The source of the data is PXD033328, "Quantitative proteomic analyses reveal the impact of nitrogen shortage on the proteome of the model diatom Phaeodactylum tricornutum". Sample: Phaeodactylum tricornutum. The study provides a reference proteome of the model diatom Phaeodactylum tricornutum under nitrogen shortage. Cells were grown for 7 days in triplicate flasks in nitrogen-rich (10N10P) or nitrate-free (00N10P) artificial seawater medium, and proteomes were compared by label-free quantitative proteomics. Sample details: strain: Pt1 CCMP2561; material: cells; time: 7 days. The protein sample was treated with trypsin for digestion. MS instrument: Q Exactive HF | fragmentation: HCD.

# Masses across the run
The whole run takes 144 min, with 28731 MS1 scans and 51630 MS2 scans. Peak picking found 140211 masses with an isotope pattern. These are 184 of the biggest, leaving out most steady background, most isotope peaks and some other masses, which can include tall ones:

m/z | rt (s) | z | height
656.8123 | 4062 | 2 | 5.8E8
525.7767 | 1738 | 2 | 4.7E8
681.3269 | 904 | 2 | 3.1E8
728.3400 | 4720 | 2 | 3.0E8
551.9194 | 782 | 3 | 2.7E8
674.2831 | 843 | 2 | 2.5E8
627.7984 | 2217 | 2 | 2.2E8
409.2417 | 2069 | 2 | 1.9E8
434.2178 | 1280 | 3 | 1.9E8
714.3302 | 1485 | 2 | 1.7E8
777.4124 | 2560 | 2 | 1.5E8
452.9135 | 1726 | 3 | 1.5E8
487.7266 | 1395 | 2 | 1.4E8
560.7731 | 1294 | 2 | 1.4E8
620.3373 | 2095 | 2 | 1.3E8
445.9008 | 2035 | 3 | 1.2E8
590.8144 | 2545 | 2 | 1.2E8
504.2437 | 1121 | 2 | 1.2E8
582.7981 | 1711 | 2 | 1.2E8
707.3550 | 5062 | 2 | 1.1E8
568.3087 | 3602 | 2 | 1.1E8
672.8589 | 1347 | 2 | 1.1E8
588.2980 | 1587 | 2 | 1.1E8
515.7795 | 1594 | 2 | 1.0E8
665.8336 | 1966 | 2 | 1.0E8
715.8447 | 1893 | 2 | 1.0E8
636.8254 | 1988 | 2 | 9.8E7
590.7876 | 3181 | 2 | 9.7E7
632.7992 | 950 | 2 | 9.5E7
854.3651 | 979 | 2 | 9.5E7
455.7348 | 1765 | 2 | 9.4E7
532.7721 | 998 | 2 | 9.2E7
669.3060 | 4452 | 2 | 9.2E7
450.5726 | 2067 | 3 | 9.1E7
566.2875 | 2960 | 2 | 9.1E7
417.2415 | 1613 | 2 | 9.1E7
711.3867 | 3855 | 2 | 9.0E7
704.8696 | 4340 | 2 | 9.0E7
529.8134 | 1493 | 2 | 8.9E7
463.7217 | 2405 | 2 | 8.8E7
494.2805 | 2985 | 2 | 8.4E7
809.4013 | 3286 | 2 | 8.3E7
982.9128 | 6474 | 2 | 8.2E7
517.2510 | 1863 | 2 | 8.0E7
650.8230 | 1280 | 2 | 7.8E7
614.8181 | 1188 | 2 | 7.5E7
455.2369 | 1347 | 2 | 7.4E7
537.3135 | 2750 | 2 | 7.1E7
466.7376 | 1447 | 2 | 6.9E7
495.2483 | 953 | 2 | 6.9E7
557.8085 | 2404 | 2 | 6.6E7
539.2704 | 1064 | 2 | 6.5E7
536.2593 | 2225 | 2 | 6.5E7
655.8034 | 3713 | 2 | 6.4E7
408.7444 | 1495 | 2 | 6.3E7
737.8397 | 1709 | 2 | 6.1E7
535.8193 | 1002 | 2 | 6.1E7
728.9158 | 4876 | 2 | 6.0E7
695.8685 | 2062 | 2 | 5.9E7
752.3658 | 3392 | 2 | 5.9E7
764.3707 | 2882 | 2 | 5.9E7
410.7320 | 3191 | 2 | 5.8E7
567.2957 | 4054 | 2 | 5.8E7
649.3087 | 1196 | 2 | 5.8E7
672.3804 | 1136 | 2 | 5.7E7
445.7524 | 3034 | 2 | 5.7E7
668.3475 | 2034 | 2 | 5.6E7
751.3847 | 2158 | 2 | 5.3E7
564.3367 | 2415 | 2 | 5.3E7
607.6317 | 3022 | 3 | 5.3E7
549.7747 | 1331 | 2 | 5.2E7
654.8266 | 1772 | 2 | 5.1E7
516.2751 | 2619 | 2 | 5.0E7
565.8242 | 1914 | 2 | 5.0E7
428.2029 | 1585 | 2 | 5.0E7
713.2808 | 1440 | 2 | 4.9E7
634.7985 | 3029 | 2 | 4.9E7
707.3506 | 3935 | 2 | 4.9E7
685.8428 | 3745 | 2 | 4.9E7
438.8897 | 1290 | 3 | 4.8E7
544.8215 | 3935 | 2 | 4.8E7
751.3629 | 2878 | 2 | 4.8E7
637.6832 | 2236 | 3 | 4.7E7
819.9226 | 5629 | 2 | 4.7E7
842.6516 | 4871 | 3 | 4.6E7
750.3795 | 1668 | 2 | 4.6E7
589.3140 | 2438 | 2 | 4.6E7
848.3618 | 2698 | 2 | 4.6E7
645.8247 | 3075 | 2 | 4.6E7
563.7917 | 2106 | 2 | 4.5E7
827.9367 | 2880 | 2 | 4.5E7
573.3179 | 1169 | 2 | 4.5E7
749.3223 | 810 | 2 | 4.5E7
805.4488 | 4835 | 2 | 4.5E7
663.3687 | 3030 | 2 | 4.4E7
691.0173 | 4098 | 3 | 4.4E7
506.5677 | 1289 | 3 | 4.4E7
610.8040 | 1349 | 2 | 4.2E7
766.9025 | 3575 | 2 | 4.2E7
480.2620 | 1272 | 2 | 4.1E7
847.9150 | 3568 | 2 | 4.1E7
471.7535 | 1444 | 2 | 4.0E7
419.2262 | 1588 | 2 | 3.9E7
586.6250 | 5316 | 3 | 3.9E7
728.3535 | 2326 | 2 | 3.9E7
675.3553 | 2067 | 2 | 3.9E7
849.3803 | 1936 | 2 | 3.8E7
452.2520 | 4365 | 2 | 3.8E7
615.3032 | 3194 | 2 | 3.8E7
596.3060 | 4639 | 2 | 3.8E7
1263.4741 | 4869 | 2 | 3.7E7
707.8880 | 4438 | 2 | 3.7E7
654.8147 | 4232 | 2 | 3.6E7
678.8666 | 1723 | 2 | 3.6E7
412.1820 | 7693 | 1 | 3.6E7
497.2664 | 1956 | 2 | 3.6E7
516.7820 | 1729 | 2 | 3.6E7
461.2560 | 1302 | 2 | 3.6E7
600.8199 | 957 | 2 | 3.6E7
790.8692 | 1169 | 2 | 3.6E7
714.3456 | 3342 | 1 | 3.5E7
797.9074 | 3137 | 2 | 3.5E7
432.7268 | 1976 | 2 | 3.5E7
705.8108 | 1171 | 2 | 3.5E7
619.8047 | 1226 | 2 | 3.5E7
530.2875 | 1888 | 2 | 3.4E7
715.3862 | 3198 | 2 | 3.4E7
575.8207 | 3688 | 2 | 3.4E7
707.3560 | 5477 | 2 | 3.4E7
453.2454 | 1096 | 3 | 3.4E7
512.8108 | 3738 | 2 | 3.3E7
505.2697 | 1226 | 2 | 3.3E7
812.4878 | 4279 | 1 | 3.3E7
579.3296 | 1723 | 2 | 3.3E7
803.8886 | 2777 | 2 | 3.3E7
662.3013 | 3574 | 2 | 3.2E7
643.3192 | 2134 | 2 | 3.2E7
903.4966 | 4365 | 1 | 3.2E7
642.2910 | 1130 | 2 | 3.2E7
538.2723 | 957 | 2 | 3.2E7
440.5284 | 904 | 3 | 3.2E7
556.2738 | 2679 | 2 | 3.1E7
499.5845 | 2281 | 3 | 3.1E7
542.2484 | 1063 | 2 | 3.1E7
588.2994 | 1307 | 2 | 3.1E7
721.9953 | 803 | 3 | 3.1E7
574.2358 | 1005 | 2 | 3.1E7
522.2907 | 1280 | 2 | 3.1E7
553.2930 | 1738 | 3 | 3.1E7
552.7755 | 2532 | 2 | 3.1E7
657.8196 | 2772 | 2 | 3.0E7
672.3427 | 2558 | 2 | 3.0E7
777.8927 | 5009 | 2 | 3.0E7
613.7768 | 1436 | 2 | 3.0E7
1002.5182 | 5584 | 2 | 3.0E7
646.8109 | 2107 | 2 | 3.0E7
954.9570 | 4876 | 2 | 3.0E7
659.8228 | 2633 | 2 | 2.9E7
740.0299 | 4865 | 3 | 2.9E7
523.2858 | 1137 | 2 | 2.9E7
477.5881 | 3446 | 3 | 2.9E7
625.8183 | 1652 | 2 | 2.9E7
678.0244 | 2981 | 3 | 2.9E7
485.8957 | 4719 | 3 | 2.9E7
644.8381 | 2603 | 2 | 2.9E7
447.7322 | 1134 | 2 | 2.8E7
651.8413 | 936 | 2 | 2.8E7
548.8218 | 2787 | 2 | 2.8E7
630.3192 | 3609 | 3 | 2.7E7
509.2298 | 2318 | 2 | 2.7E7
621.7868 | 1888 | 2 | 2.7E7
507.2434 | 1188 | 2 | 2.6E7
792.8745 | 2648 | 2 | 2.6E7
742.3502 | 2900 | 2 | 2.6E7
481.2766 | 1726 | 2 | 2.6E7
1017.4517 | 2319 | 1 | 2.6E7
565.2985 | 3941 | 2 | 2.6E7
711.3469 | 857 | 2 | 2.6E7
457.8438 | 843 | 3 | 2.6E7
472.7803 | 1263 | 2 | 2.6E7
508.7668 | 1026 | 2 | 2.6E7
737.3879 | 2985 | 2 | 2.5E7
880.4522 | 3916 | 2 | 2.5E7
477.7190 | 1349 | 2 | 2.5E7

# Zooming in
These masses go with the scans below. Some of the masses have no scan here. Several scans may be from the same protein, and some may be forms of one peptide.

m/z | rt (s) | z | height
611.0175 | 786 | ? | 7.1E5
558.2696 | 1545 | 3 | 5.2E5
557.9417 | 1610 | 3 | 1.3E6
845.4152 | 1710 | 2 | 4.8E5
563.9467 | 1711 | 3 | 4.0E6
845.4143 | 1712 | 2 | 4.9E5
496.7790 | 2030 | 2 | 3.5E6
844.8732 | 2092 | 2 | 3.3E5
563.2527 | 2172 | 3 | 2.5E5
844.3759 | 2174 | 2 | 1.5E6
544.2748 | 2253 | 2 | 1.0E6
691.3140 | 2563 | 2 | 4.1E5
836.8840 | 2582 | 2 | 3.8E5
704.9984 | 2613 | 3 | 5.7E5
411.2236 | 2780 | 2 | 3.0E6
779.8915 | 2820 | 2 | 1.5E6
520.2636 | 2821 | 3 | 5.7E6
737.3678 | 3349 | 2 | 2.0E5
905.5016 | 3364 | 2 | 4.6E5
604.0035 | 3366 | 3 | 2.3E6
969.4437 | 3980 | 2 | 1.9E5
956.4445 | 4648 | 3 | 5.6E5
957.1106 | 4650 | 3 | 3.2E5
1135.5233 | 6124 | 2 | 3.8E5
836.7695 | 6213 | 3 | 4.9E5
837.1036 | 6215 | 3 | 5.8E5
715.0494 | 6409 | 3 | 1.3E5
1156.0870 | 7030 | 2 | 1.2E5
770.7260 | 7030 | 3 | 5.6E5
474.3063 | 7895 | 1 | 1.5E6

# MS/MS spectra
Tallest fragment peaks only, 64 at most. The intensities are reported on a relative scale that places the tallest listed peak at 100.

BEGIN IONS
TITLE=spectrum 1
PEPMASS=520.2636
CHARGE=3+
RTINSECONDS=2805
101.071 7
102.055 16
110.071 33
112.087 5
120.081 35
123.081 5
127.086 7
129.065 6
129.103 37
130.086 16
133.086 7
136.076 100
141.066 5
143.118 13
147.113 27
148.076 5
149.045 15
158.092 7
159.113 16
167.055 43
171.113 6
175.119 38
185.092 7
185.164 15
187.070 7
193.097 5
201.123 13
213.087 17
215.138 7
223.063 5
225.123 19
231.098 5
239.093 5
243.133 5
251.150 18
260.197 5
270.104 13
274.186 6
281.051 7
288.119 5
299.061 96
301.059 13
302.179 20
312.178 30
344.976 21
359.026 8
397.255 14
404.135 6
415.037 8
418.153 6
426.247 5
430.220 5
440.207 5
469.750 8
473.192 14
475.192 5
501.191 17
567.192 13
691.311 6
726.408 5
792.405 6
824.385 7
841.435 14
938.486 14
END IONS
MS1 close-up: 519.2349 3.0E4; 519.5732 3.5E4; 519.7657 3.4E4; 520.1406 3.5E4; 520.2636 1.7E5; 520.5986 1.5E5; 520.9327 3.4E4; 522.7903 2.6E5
Fragment ions: y1 at 147.113; y2 at 260.197; y3 at 397.255; y6 at 726.408; y7 at 841.435; y8 at 938.486; y8²⁺ at 469.750; y1-H2O at 129.103; y1-NH3 at 130.086; a2 at 193.097; int GTE at 288.119; E immonium at 102.055; H immonium at 110.071; Y immonium at 136.076
Suggested sequence: YGTEGLPDDTIHLK (90%)

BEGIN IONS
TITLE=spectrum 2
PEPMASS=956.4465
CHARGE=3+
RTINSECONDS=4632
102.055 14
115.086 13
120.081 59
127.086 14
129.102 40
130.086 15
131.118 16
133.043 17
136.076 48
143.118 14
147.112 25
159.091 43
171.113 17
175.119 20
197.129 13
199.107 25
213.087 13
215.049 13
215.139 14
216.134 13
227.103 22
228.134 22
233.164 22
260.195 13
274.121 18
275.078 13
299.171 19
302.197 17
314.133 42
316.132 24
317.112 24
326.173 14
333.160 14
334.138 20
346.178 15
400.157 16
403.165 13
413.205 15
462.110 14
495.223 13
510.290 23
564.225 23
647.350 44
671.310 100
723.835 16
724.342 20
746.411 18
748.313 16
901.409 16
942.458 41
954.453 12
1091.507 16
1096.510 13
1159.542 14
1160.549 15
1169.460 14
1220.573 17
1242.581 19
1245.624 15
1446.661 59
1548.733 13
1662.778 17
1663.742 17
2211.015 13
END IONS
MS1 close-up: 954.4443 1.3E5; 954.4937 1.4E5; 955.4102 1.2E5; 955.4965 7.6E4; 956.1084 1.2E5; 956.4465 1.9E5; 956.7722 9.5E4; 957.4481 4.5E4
Fragment ions: y1 at 147.112; y2 at 260.195; y4 at 510.290; y5 at 647.350; y6 at 746.411; y10 at 1220.573; y12 at 1446.661; y12²⁺ at 723.835; y14 at 1662.778; b2 at 275.078; b7 at 748.313; b10 at 1091.507; y1-H2O at 129.102; y1-NH3 at 130.086; b4-NH3 at 462.110; a1 at 133.043; int DTP at 314.133; E immonium at 102.055; Y immonium at 136.076; y12²⁺ iso1 at 724.342
Suggested sequence: C[Carbamidomethyl]NM[Oxidation]GLVGLETIDTPEESEEVHSYIK isolated at M+1 (90%)

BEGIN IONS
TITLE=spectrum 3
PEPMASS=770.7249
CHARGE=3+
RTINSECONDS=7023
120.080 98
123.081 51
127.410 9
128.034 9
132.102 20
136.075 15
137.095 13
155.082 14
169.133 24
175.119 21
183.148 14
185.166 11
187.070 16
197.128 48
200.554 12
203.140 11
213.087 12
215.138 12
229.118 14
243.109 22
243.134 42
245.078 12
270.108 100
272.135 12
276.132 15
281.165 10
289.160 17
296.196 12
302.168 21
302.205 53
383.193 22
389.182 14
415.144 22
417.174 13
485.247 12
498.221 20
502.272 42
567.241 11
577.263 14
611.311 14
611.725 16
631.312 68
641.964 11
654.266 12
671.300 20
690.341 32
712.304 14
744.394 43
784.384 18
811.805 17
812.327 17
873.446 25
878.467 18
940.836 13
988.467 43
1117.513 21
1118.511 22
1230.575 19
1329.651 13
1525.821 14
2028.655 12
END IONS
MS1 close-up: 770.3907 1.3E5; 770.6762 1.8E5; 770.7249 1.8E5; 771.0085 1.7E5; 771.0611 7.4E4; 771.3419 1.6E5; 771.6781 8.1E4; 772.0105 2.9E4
Fragment ions: y1 at 175.119; y2 at 289.160; y4 at 502.272; y5 at 631.312; y6 at 744.394; y7 at 873.446; y8 at 988.467; y9 at 1117.513; y10 at 1230.575; y11 at 1329.651; b2 at 187.070; b6 at 671.300; b7 at 784.384; y2-NH3 at 272.135; y4-NH3 at 485.247; b6-NH3 at 654.266; int PVV at 296.196; y9 iso1 at 1118.511
Suggested sequence: DALENQIPVVIEDEIENVNR isolated at M+1 (99%)

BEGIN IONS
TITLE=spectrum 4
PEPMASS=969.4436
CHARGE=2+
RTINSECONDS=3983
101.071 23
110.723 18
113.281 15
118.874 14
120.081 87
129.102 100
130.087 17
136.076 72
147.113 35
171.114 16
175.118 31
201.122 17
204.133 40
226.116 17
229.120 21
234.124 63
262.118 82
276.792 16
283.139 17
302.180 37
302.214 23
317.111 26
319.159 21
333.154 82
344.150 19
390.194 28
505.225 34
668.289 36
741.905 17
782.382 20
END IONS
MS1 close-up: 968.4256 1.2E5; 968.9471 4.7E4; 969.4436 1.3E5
Fragment ions: y1 at 147.113; y2 at 204.133; y3 at 319.159; y4 at 390.194; y5 at 505.225; y6 at 668.289; b2 at 262.118; b3 at 333.154; y1-H2O at 129.102; y1-NH3 at 130.087; a2 at 234.124; int GI at 171.114; F immonium at 120.081; Y immonium at 136.076
Suggested sequence: NFAAGM[Oxidation]SGGIAYIYDADGK isolated at M+1 (90%)

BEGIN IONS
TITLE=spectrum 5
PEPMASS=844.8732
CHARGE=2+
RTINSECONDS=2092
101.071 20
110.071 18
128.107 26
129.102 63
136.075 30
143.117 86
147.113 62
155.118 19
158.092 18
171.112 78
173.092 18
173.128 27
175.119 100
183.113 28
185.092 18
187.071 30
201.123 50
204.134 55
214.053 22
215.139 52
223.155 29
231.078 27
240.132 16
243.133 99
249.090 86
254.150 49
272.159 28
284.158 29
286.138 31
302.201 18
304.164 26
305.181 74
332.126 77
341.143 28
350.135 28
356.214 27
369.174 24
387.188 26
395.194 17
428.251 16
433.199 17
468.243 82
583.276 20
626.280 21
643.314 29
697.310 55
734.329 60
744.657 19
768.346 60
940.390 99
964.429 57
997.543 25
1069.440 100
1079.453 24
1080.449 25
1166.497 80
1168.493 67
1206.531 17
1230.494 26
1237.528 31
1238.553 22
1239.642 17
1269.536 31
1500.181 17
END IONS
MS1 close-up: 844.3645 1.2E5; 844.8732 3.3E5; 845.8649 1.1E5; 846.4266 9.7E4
Fragment ions: y1 at 147.113; y2 at 204.134; y3 at 305.181; y4 at 468.243; y5 at 583.276; y6 at 697.310; y7 at 768.346; y9 at 940.390; y10 at 1069.440; y11 at 1168.493; y12 at 1269.536; b2 at 171.112; b3 at 272.159; y1-H2O at 129.102; y12-H2O²⁺ at 626.280; b3-H2O at 254.150; a2 at 143.117; int VEG at 286.138; int TM[Oxidation]T-H2O at 332.126; int TM[Oxidation]T at 350.135; int TVEG at 387.188; Y immonium at 136.075
Suggested sequence: GITM[Oxidation]TVEGDANDYTGK isolated at M+1 (99%)

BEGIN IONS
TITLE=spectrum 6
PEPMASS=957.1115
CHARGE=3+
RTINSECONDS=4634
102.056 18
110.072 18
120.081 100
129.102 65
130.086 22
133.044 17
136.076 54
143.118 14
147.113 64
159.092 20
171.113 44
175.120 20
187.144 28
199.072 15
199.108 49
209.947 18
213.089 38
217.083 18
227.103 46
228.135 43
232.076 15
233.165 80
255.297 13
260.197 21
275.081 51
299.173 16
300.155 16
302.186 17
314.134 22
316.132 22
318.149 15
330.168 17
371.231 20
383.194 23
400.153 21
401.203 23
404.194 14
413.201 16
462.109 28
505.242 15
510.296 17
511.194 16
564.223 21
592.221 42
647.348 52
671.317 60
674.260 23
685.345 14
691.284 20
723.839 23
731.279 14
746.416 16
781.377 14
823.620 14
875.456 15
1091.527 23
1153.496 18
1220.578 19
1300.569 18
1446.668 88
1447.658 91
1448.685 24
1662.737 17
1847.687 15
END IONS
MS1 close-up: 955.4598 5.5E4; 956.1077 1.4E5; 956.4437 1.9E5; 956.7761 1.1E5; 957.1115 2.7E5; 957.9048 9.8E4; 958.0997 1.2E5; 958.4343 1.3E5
Fragment ions: y1 at 147.113; y2 at 260.197; y4 at 510.296; y5 at 647.348; y6 at 746.416; y7 at 875.456; y9 at 1091.527; y10 at 1220.578; y12 at 1446.668; y12²⁺ at 723.839; y14 at 1662.737; b2 at 275.081; b5 at 592.221; b6 at 691.284; y1-H2O at 129.102; y1-NH3 at 130.086; b4-NH3 at 462.109; b6-NH3 at 674.260; b7-NH3 at 731.279; a1 at 133.044; a5 at 564.223; int GLE at 300.155; int DTP at 314.134; int M[Oxidation]GL at 318.149; int TID at 330.168; int GLET at 401.203; E immonium at 102.056; H immonium at 110.072; Y immonium at 136.076
Suggested sequence: C[Carbamidomethyl]NM[Oxidation]GLVGLETIDTPEESEEVHSYIK isolated at M+3 (99%)

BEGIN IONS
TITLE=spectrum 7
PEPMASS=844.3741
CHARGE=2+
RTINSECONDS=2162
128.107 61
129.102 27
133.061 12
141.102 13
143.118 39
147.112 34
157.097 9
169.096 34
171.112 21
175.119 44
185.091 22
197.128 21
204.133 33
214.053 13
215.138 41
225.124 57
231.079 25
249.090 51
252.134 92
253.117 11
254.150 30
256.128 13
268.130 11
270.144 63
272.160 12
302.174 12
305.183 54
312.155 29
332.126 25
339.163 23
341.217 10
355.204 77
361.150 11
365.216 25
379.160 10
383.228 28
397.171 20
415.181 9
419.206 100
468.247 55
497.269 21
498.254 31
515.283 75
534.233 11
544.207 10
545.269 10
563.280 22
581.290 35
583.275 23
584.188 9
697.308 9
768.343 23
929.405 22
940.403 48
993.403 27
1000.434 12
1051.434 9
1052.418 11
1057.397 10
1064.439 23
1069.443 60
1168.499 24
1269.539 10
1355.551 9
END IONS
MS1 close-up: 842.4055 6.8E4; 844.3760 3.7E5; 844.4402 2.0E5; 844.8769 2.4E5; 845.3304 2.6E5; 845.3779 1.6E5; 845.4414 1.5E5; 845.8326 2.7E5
Fragment ions: y1 at 147.112; y2 at 204.133; y3 at 305.183; y4 at 468.247; y5 at 583.275; y6 at 697.308; y7 at 768.343; y9 at 940.403; y10 at 1069.443; y11 at 1168.499; y12 at 1269.539; b2 at 171.112; b3 at 272.160; y1-H2O at 129.102; y10-H2O at 1051.434; y10-NH3 at 1052.418; b3-H2O at 254.150; a2 at 143.118
Suggested sequence: GITM[Oxidation]TVEGDANDYTGK (99%)

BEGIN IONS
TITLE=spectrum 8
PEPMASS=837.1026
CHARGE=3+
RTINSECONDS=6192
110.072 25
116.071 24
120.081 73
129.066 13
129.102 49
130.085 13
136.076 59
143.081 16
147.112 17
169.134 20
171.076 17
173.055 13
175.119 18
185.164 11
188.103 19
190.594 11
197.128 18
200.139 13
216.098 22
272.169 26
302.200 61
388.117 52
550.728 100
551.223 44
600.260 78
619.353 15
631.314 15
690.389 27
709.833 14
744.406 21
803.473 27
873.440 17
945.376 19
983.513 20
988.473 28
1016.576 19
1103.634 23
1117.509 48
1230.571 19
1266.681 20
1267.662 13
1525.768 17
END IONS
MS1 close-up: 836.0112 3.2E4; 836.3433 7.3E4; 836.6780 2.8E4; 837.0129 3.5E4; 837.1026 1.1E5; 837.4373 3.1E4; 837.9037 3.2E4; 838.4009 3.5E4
Fragment ions: y1 at 175.119; y5 at 631.314; y7 at 873.440; y8 at 988.473; y9 at 1117.509; b2 at 200.139; b9 at 983.513
Suggested sequence: AKDALENQIPVVIEDEIENVNR isolated at M+1 (90%)

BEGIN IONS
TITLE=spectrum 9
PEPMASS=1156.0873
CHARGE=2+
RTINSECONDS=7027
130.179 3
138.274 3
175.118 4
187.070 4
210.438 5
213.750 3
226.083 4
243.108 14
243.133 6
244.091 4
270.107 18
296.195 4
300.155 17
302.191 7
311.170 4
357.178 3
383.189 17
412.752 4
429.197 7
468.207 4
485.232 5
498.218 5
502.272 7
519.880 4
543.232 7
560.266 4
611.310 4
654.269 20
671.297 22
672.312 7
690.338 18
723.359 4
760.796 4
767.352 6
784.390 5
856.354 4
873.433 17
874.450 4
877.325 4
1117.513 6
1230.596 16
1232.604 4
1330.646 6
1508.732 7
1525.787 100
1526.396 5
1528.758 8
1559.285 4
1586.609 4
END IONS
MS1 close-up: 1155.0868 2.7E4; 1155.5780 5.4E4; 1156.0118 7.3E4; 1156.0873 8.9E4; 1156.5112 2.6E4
Fragment ions: y1 at 175.118; y4 at 502.272; y7 at 873.433; y9 at 1117.513; y10 at 1230.596; y13 at 1525.787; b2 at 187.070; b3 at 300.155; b4 at 429.197; b5 at 543.232; b6 at 671.297; b7 at 784.390; y13-NH3 at 1508.732; b6-NH3 at 654.269; b7-NH3 at 767.352; int EN-H2O at 226.083; int NQ at 243.108; int LE at 243.133; int EN at 244.091; int PVV at 296.195; int LEN at 357.178; int LENQ at 485.232
Suggested sequence: DALENQIPVVIEDEIENVNR isolated at M+2 (99%)

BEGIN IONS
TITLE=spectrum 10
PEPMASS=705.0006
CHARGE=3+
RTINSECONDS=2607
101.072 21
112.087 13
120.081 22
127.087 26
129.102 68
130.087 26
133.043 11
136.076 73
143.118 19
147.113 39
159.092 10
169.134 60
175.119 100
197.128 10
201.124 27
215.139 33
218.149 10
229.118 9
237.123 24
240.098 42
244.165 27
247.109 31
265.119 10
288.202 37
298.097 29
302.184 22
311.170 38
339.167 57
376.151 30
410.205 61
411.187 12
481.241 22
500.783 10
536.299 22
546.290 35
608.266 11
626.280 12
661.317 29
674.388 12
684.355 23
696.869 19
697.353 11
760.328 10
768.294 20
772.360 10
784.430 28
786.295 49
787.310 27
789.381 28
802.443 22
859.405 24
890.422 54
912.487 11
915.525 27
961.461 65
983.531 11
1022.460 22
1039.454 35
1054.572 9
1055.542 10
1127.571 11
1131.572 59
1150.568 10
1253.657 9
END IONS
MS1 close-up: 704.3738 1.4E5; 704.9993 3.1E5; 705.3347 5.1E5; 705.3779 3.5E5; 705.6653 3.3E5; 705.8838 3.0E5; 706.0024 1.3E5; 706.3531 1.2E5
Fragment ions: y1 at 175.119; y2 at 288.202; y4 at 546.290; y5 at 661.317; y6 at 789.381; y7 at 890.422; y8 at 961.461; y8²⁺ at 481.241; y10 at 1131.572; b2 at 298.097; b3 at 411.187; b5 at 626.280; b6 at 786.295; b9 at 1039.454; y6-NH3 at 772.360; b5-H2O at 608.266; b6-H2O at 768.294; a1 at 133.043; Q immonium at 101.072; R-NH3 immonium at 112.087
Suggested sequence: C[Carbamidomethyl]HLNTC[Carbamidomethyl]PVGIATQDEELR (99%)

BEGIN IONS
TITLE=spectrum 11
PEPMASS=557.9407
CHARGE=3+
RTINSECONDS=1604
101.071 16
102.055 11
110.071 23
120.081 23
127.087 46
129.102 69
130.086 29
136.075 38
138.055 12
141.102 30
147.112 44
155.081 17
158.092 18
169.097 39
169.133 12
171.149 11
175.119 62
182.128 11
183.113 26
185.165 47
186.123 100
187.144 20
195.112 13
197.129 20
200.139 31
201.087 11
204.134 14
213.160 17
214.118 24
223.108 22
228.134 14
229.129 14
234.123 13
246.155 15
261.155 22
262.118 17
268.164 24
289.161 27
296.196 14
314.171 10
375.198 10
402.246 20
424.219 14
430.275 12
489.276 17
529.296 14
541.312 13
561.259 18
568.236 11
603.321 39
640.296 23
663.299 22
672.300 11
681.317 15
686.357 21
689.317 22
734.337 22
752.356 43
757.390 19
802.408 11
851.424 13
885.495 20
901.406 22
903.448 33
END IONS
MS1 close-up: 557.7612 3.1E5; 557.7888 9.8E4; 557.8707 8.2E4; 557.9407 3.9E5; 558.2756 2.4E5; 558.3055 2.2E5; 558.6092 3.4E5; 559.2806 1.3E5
Fragment ions: y1 at 175.119; y3 at 289.161; y4 at 402.246; y5 at 489.276; y6 at 603.321; b2 at 201.087; b5 at 568.236; b6 at 681.317; b7 at 752.356; b8 at 851.424; y1-NH3 at 158.092; y7-CH4SO at 686.357; y8-CH4SO at 757.390; a1 at 102.055; int IGG at 228.134; H immonium at 110.071
Suggested sequence: EAHETLAVAM[Oxidation]NSIGGR (99%)
Probably co-isolated: LVTLQADEAR [z=2] - b2 at 213.160; y2 at 246.155; y3 at 375.198; y5 at 561.259; y6 at 689.317; y7 at 802.408; y8 at 903.448

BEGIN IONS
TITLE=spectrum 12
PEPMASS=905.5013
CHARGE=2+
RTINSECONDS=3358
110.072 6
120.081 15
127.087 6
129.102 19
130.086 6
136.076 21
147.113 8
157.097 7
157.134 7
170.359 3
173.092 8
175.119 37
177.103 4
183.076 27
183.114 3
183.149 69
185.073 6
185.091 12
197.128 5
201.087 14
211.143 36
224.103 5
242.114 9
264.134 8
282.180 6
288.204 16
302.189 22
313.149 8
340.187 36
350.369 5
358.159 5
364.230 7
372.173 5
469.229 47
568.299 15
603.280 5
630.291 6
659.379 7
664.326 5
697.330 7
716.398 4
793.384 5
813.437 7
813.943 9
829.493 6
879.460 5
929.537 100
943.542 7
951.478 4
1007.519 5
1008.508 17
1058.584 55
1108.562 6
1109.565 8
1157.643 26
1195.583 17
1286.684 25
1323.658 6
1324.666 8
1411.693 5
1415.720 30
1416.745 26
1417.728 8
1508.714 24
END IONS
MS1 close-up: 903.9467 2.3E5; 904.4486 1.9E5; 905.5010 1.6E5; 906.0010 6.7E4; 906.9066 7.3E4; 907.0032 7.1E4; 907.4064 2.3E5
Fragment ions: y1 at 175.119; y8 at 929.537; y9 at 1058.584; y10 at 1157.643; y11 at 1286.684; y12 at 1415.720; y14²⁺ at 813.437; b3 at 282.180; a2 at 157.134; int PIE at 340.187; int EEV at 358.159; int IEE at 372.173; int PIEE at 469.229; int PIEEV at 568.299; y14²⁺ iso1 at 813.943
Suggested sequence: AIPIEEVEPTSEIVKR (99%)

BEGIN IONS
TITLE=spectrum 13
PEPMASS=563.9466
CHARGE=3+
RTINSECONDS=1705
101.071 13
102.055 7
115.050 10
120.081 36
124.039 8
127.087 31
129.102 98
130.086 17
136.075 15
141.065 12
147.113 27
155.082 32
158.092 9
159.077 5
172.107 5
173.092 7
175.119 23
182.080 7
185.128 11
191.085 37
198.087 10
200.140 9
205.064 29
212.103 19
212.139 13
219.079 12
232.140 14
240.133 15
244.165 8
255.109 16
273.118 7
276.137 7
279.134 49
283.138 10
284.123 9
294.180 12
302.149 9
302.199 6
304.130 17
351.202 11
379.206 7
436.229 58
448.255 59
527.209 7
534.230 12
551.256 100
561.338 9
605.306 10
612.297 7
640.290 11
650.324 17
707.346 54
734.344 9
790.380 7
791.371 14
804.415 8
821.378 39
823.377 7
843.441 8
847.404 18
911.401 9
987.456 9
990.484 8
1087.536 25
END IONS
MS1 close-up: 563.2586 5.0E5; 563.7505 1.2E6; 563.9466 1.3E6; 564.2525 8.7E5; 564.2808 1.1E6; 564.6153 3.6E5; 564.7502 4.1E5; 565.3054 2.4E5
Fragment ions: y1 at 147.113; y2 at 294.180; y3 at 351.202; y4 at 448.255; y5 at 561.338; y10 at 990.484; y11 at 1087.536; b2 at 219.079; b6²⁺ at 302.149; y1-H2O at 129.102; y1-NH3 at 130.086; b2-CH4SO at 155.082; b3-CH4SO at 283.138; a2 at 191.085; int PGE at 284.123; int PGEGGE at 527.209; Q immonium at 101.071; E immonium at 102.055; F immonium at 120.081
Suggested sequence: M[Oxidation]AQGAKPGEGGELPGFK (99%)

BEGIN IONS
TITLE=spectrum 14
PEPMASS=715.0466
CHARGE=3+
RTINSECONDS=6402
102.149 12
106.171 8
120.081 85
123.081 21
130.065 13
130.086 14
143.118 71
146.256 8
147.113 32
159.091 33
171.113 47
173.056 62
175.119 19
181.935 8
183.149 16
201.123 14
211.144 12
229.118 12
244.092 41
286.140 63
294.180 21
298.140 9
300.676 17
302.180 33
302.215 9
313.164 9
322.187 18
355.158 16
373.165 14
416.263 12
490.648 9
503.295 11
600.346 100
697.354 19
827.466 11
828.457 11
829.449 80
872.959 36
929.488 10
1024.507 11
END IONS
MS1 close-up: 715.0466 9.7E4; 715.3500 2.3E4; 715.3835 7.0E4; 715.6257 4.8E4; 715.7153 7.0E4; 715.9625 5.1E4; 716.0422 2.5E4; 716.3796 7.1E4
Fragment ions: y1 at 175.119; y4 at 416.263; y5 at 503.295; y6 at 600.346; y6²⁺ at 300.676; y8 at 827.466; y16²⁺ at 829.449; y17²⁺ at 872.959; b2 at 171.113; b3 at 286.140; a2 at 143.118; int PL-CO at 183.149; int LS at 201.123; int PL at 211.144; int LD at 229.118
Suggested sequence: GLDLSPLLTPASELNPSAGIR, carrying a sodium ion in place of a proton (+21.982 Da) at an undetermined site (40%)

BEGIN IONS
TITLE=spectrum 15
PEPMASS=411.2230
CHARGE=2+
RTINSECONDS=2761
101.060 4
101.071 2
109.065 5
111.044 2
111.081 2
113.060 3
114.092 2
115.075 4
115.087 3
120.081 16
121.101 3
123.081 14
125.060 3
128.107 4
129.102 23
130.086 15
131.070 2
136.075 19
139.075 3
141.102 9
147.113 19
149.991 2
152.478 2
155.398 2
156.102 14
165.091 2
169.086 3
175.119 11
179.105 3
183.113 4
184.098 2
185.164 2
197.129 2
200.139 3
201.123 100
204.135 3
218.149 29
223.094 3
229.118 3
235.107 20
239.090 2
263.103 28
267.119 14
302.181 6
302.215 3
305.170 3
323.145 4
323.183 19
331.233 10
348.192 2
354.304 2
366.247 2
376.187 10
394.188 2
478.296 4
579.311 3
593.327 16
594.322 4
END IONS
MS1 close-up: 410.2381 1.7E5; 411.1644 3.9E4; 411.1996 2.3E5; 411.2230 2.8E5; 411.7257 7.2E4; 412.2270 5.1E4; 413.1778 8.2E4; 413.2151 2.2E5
Fragment ions: y1 at 147.113; y2 at 218.149; y3 at 331.233; y4 at 478.296; y5 at 593.327; b2 at 229.118; y1-H2O at 129.102; y1-NH3 at 130.086; y2-H2O at 200.139; a2 at 201.123; int DF-CO at 235.107; int DF at 263.103; int IDF at 376.187; F immonium at 120.081
Suggested sequence: DIDFIAK (98%)

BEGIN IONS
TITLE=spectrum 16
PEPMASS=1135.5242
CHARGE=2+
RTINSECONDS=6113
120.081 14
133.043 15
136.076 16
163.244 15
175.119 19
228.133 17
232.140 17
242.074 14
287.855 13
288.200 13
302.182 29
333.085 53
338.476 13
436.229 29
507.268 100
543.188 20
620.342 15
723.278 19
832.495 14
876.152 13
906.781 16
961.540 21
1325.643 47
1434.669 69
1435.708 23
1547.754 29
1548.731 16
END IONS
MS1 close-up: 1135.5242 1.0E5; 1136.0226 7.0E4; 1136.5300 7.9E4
Fragment ions: y1 at 175.119; y2 at 232.140; y4 at 436.229; y5 at 507.268; y6 at 620.342; y8 at 832.495; y9 at 961.540; y13 at 1434.669; y14 at 1547.754; b3 at 333.085; b6 at 723.278; b5-NH3 at 543.188; int LN at 228.133; F immonium at 120.081; C(cam) immonium at 133.043; Y immonium at 136.076
Suggested sequence: DGC[Carbamidomethyl]LNYIDENDEVLIAGFGR (99%)

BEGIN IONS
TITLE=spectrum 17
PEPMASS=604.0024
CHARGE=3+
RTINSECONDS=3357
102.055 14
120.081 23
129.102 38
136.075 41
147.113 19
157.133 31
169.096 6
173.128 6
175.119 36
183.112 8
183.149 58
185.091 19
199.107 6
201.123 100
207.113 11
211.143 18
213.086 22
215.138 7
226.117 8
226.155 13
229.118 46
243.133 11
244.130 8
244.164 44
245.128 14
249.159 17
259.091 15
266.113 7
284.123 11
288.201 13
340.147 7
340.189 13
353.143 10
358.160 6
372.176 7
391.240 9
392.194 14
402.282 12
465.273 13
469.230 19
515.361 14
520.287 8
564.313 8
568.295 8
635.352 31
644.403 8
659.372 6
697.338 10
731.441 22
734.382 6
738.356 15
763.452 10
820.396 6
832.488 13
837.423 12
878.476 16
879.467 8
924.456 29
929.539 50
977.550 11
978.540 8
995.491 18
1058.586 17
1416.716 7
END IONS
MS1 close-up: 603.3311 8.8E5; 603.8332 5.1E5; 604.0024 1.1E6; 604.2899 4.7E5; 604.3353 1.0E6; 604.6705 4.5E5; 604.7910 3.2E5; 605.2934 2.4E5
Same neutral mass as scan 12, in a different charge state and at about the same time. Recurring here: that scan's y1, y8 and y9.
Fragment ions: y1 at 175.119; y3 at 402.282; y4 at 515.361; y5 at 644.403; y6 at 731.441; y7 at 832.488; y8 at 929.539; y8²⁺ at 465.273; y9 at 1058.586; a2 at 157.133; int EEV-H2O at 340.147; int PIE at 340.189; int EEV at 358.160; int IEE at 372.176; int PIEE at 469.230; int PIEEV at 568.295; int PIEEVE at 697.338; E immonium at 102.055
Suggested sequence: AIPIEEVEPTSEIVKR (99%)

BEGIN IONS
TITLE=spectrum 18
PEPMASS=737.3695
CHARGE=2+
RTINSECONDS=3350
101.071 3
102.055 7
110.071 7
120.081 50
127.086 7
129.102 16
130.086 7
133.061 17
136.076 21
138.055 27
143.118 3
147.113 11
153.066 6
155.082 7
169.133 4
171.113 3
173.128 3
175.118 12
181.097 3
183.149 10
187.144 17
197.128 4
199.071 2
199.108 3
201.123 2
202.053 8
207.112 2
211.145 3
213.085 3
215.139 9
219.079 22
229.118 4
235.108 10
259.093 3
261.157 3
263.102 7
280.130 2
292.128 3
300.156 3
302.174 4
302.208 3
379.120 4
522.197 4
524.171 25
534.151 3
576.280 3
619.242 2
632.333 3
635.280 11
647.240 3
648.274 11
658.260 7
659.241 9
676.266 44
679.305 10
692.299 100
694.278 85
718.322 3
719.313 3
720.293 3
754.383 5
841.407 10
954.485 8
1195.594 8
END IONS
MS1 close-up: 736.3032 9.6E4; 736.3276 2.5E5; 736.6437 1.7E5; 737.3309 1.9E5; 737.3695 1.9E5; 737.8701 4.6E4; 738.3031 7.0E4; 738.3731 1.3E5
Fragment ions: y1 at 175.118; y6 at 754.383; y7 at 841.407; y8 at 954.485; b2 at 215.139; y11-CH4SO at 1195.594; b2-H2O at 197.128; a2 at 187.144; E immonium at 102.055; Y immonium at 136.076
Suggested sequence: TLGTM[Oxidation]LSYEISSR (90%)

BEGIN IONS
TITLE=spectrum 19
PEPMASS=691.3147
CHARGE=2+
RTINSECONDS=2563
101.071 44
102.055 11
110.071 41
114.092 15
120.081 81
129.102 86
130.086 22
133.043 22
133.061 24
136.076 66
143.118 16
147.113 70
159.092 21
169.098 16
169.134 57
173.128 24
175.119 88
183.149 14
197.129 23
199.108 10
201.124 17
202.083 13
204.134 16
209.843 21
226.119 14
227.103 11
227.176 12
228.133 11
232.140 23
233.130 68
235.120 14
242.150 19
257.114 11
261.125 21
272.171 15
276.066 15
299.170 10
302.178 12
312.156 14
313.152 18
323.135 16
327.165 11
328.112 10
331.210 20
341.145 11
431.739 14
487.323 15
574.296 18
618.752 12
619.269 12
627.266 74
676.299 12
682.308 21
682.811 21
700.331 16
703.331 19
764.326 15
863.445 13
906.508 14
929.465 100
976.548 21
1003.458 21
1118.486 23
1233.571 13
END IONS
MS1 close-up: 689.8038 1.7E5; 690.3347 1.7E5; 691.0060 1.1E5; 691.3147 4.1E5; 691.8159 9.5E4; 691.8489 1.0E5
Fragment ions: y1 at 175.119; y2 at 232.140; y3 at 331.210; y5 at 574.296; y6 at 703.331; y8 at 1003.458; y9 at 1118.486; b2 at 261.125; b2-CH4SO at 197.129; b3-CH4SO at 312.156; a2 at 233.130; E immonium at 102.055; W immonium at 159.092
Suggested sequence: M[Oxidation]LDNWENEVGR isolated at M+3 (99%)

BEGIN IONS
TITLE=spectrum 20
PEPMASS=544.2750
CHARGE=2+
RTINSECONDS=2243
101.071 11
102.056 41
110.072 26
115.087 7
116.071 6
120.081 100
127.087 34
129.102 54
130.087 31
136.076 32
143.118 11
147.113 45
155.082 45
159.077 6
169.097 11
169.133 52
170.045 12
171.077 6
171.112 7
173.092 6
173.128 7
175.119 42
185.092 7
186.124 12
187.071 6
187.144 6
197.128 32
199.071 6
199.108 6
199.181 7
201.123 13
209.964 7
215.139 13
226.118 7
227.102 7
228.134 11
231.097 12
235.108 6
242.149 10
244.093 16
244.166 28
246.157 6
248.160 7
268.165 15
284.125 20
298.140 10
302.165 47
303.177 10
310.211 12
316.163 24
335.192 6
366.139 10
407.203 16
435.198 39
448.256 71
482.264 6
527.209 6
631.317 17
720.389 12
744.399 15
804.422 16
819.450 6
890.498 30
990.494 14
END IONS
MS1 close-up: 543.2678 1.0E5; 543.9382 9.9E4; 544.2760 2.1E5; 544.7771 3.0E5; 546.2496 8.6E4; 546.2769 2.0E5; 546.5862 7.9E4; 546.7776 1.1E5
Against scan 13, this peptide measures about 602.28 Da lighter. The peaks in common include scan 13's y1, y4 and y10.
Fragment ions: y1 at 147.113; y4 at 448.256; y8 at 804.422; y10 at 990.494; b2 at 155.082; b3 at 284.125; b6 at 527.209; y1-H2O at 129.102; y1-NH3 at 130.087; a2 at 127.087; int GEG at 244.093; int LPG at 268.165; E immonium at 102.056; F immonium at 120.081
Suggested sequence: PGEGGELPGFK (99%)

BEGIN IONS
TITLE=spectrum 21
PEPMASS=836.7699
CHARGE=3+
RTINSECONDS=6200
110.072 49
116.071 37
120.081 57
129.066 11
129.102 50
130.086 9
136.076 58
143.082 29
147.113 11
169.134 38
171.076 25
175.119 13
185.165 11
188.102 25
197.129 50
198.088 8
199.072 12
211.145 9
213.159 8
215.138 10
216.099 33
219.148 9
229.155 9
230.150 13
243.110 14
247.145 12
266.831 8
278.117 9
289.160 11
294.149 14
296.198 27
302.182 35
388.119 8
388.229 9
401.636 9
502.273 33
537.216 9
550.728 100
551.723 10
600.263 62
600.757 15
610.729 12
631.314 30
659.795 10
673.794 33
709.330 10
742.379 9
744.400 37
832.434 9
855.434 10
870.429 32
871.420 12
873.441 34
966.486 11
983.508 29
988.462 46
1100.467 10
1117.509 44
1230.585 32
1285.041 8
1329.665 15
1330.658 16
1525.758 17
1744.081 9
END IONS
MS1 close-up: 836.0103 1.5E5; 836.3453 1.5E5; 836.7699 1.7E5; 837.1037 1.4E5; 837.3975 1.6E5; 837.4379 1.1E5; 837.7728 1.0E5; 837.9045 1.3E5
Fragment ions: y1 at 175.119; y2 at 289.160; y3 at 388.229; y4 at 502.273; y5 at 631.314; y6 at 744.400; y7 at 873.441; y8 at 988.462; y9 at 1117.509; y10 at 1230.585; y11 at 1329.665; y13 at 1525.758; b7 at 742.379; b8 at 870.429; b9 at 983.508; y7-H2O at 855.434; y9-NH3 at 1100.467; b9-NH3 at 966.486; int PVV at 296.198; y11 iso1 at 1330.658
Suggested sequence: AKDALENQIPVVIEDEIENVNR (99%)

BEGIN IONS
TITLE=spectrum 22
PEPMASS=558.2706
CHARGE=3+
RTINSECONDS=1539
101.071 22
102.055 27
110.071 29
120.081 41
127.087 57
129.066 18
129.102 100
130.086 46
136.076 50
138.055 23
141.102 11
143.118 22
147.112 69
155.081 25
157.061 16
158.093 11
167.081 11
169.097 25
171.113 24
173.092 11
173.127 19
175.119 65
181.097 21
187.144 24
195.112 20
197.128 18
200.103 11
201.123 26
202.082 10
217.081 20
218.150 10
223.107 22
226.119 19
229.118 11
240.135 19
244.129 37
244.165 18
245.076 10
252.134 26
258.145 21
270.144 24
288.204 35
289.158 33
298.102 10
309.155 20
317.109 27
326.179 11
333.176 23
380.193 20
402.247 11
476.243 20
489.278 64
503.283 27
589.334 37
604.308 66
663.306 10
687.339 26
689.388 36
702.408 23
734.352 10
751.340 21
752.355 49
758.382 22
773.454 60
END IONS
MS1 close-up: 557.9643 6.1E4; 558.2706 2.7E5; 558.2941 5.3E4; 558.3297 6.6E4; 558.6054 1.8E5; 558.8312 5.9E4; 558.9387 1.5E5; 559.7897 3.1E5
Against scan 11, the neutral mass is about 0.99 Da heavier. Shared peaks include that scan's b7, y1, y3, y4 and y5. Moved by the same mass: scan 11's y6 to 604.308.
Fragment ions: y1 at 175.119; y3 at 289.158; y4 at 402.247; y5 at 489.278; y6 at 604.308; y7 at 751.340; b7 at 752.355; y1-NH3 at 158.093; y7-CH4SO at 687.339; y8-CH4SO at 758.382; b6-H2O at 663.306; b7-H2O at 734.352; a1 at 102.055; a2 at 173.092; int SIG-H2O at 240.135; int SIG at 258.145; H immonium at 110.071
Suggested sequence: EAHETLAVAM[Oxidation]N[Deamidated]SIGGR (90%)

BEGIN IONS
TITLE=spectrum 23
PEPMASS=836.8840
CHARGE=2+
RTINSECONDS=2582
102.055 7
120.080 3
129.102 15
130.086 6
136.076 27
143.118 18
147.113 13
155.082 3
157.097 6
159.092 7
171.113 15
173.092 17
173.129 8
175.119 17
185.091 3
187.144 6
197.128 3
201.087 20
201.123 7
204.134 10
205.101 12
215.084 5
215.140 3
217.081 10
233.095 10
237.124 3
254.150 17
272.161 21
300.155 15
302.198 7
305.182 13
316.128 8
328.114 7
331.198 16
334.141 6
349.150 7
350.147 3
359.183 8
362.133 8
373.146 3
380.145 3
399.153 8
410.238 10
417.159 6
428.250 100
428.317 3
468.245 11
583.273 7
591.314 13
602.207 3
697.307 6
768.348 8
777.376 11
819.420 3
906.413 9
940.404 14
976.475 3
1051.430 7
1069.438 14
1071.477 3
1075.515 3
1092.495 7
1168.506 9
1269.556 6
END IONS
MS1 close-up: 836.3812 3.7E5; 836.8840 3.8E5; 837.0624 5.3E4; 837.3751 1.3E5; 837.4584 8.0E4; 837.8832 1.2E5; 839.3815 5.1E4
Fragment ions: y1 at 147.113; y2 at 204.134; y3 at 305.182; y4 at 468.245; y5 at 583.273; y6 at 697.307; y7 at 768.348; y9 at 940.404; y10 at 1069.438; y11 at 1168.506; y12 at 1269.556; b2 at 171.113; b3 at 272.161; y1-H2O at 129.102; y1-NH3 at 130.086; y10-H2O at 1051.430; b3-H2O at 254.150; b11-H2O at 1071.477; a2 at 143.118; int TMT at 334.141; int DYT-H2O at 362.133; int DYT at 380.145; E immonium at 102.055; Y immonium at 136.076
Suggested sequence: GITMTVEGDANDYTGK isolated at M+1 (99%)

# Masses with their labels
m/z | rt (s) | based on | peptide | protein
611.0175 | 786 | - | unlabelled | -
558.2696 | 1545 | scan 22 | EAHETLAVAM[Oxidation]N[Deamidated]SIGGR | GltX
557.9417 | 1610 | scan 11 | EAHETLAVAM[Oxidation]NSIGGR | GltX
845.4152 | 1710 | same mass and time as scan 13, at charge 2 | M[Oxidation]AQGAKPGEGGELPGFK | GltX
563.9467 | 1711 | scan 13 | M[Oxidation]AQGAKPGEGGELPGFK | GltX
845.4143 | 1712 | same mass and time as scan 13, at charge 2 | M[Oxidation]AQGAKPGEGGELPGFK | GltX
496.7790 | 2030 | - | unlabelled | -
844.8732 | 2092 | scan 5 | GITM[Oxidation]TVEGDANDYTGK isolated at M+1 | GltX
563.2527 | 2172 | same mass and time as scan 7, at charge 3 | GITM[Oxidation]TVEGDANDYTGK | GltX
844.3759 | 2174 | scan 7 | GITM[Oxidation]TVEGDANDYTGK | GltX
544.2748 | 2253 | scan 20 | PGEGGELPGFK | GltX
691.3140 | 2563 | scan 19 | M[Oxidation]LDNWENEVGR isolated at M+3 | GltX
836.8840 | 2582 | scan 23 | GITMTVEGDANDYTGK isolated at M+1 | GltX
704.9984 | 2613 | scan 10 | C[Carbamidomethyl]HLNTC[Carbamidomethyl]PVGIATQDEELR | GltX
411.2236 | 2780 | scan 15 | DIDFIAK | GltX
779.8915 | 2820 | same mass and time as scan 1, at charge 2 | YGTEGLPDDTIHLK | GltX
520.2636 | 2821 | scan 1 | YGTEGLPDDTIHLK | GltX
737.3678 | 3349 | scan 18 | TLGTM[Oxidation]LSYEISSR | GltX
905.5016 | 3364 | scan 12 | AIPIEEVEPTSEIVKR | GltX
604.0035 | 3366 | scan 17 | AIPIEEVEPTSEIVKR | GltX
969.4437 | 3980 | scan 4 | NFAAGM[Oxidation]SGGIAYIYDADGK isolated at M+1 | GltX
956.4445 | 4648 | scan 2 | C[Carbamidomethyl]NM[Oxidation]GLVGLETIDTPEESEEVHSYIK isolated at M+1 | GltX
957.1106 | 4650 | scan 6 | C[Carbamidomethyl]NM[Oxidation]GLVGLETIDTPEESEEVHSYIK isolated at M+3 | GltX
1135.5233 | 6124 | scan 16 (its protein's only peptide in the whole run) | DGC[Carbamidomethyl]LNYIDENDEVLIAGFGR | 40S ribosomal protein S23 (A0A8J9S7H6) (rests on one peptide)
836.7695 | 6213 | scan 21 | AKDALENQIPVVIEDEIENVNR | GltX
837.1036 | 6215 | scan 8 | AKDALENQIPVVIEDEIENVNR isolated at M+1 | GltX
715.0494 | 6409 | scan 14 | GLDLSPLLTPASELNPSAGIR with a sodium ion in place of a proton (+21.982 Da); the site is not settled (only a guess) | GltX, if the peptide is right
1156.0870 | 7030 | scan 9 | DALENQIPVVIEDEIENVNR isolated at M+2 | GltX
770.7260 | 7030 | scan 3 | DALENQIPVVIEDEIENVNR isolated at M+1 | GltX
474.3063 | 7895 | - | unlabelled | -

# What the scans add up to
- Scans 1, 2, 3, 4, 5, 6, 7, 8, 9, 10, 11, 12, 13, 15, 17, 18, 19, 20, 21, 22 and 23: 14 peptides of glutamate synthase (ferredoxin) (GltX, B7GAZ5). These scans cover residues 950-965, 979-994, 1040-1056, 1216-1233, 1323-1378, 1394-1409, 1496-1514, 1519-1543 and 1557-1567 of its 1591 residues. Scan 14 may belong here too.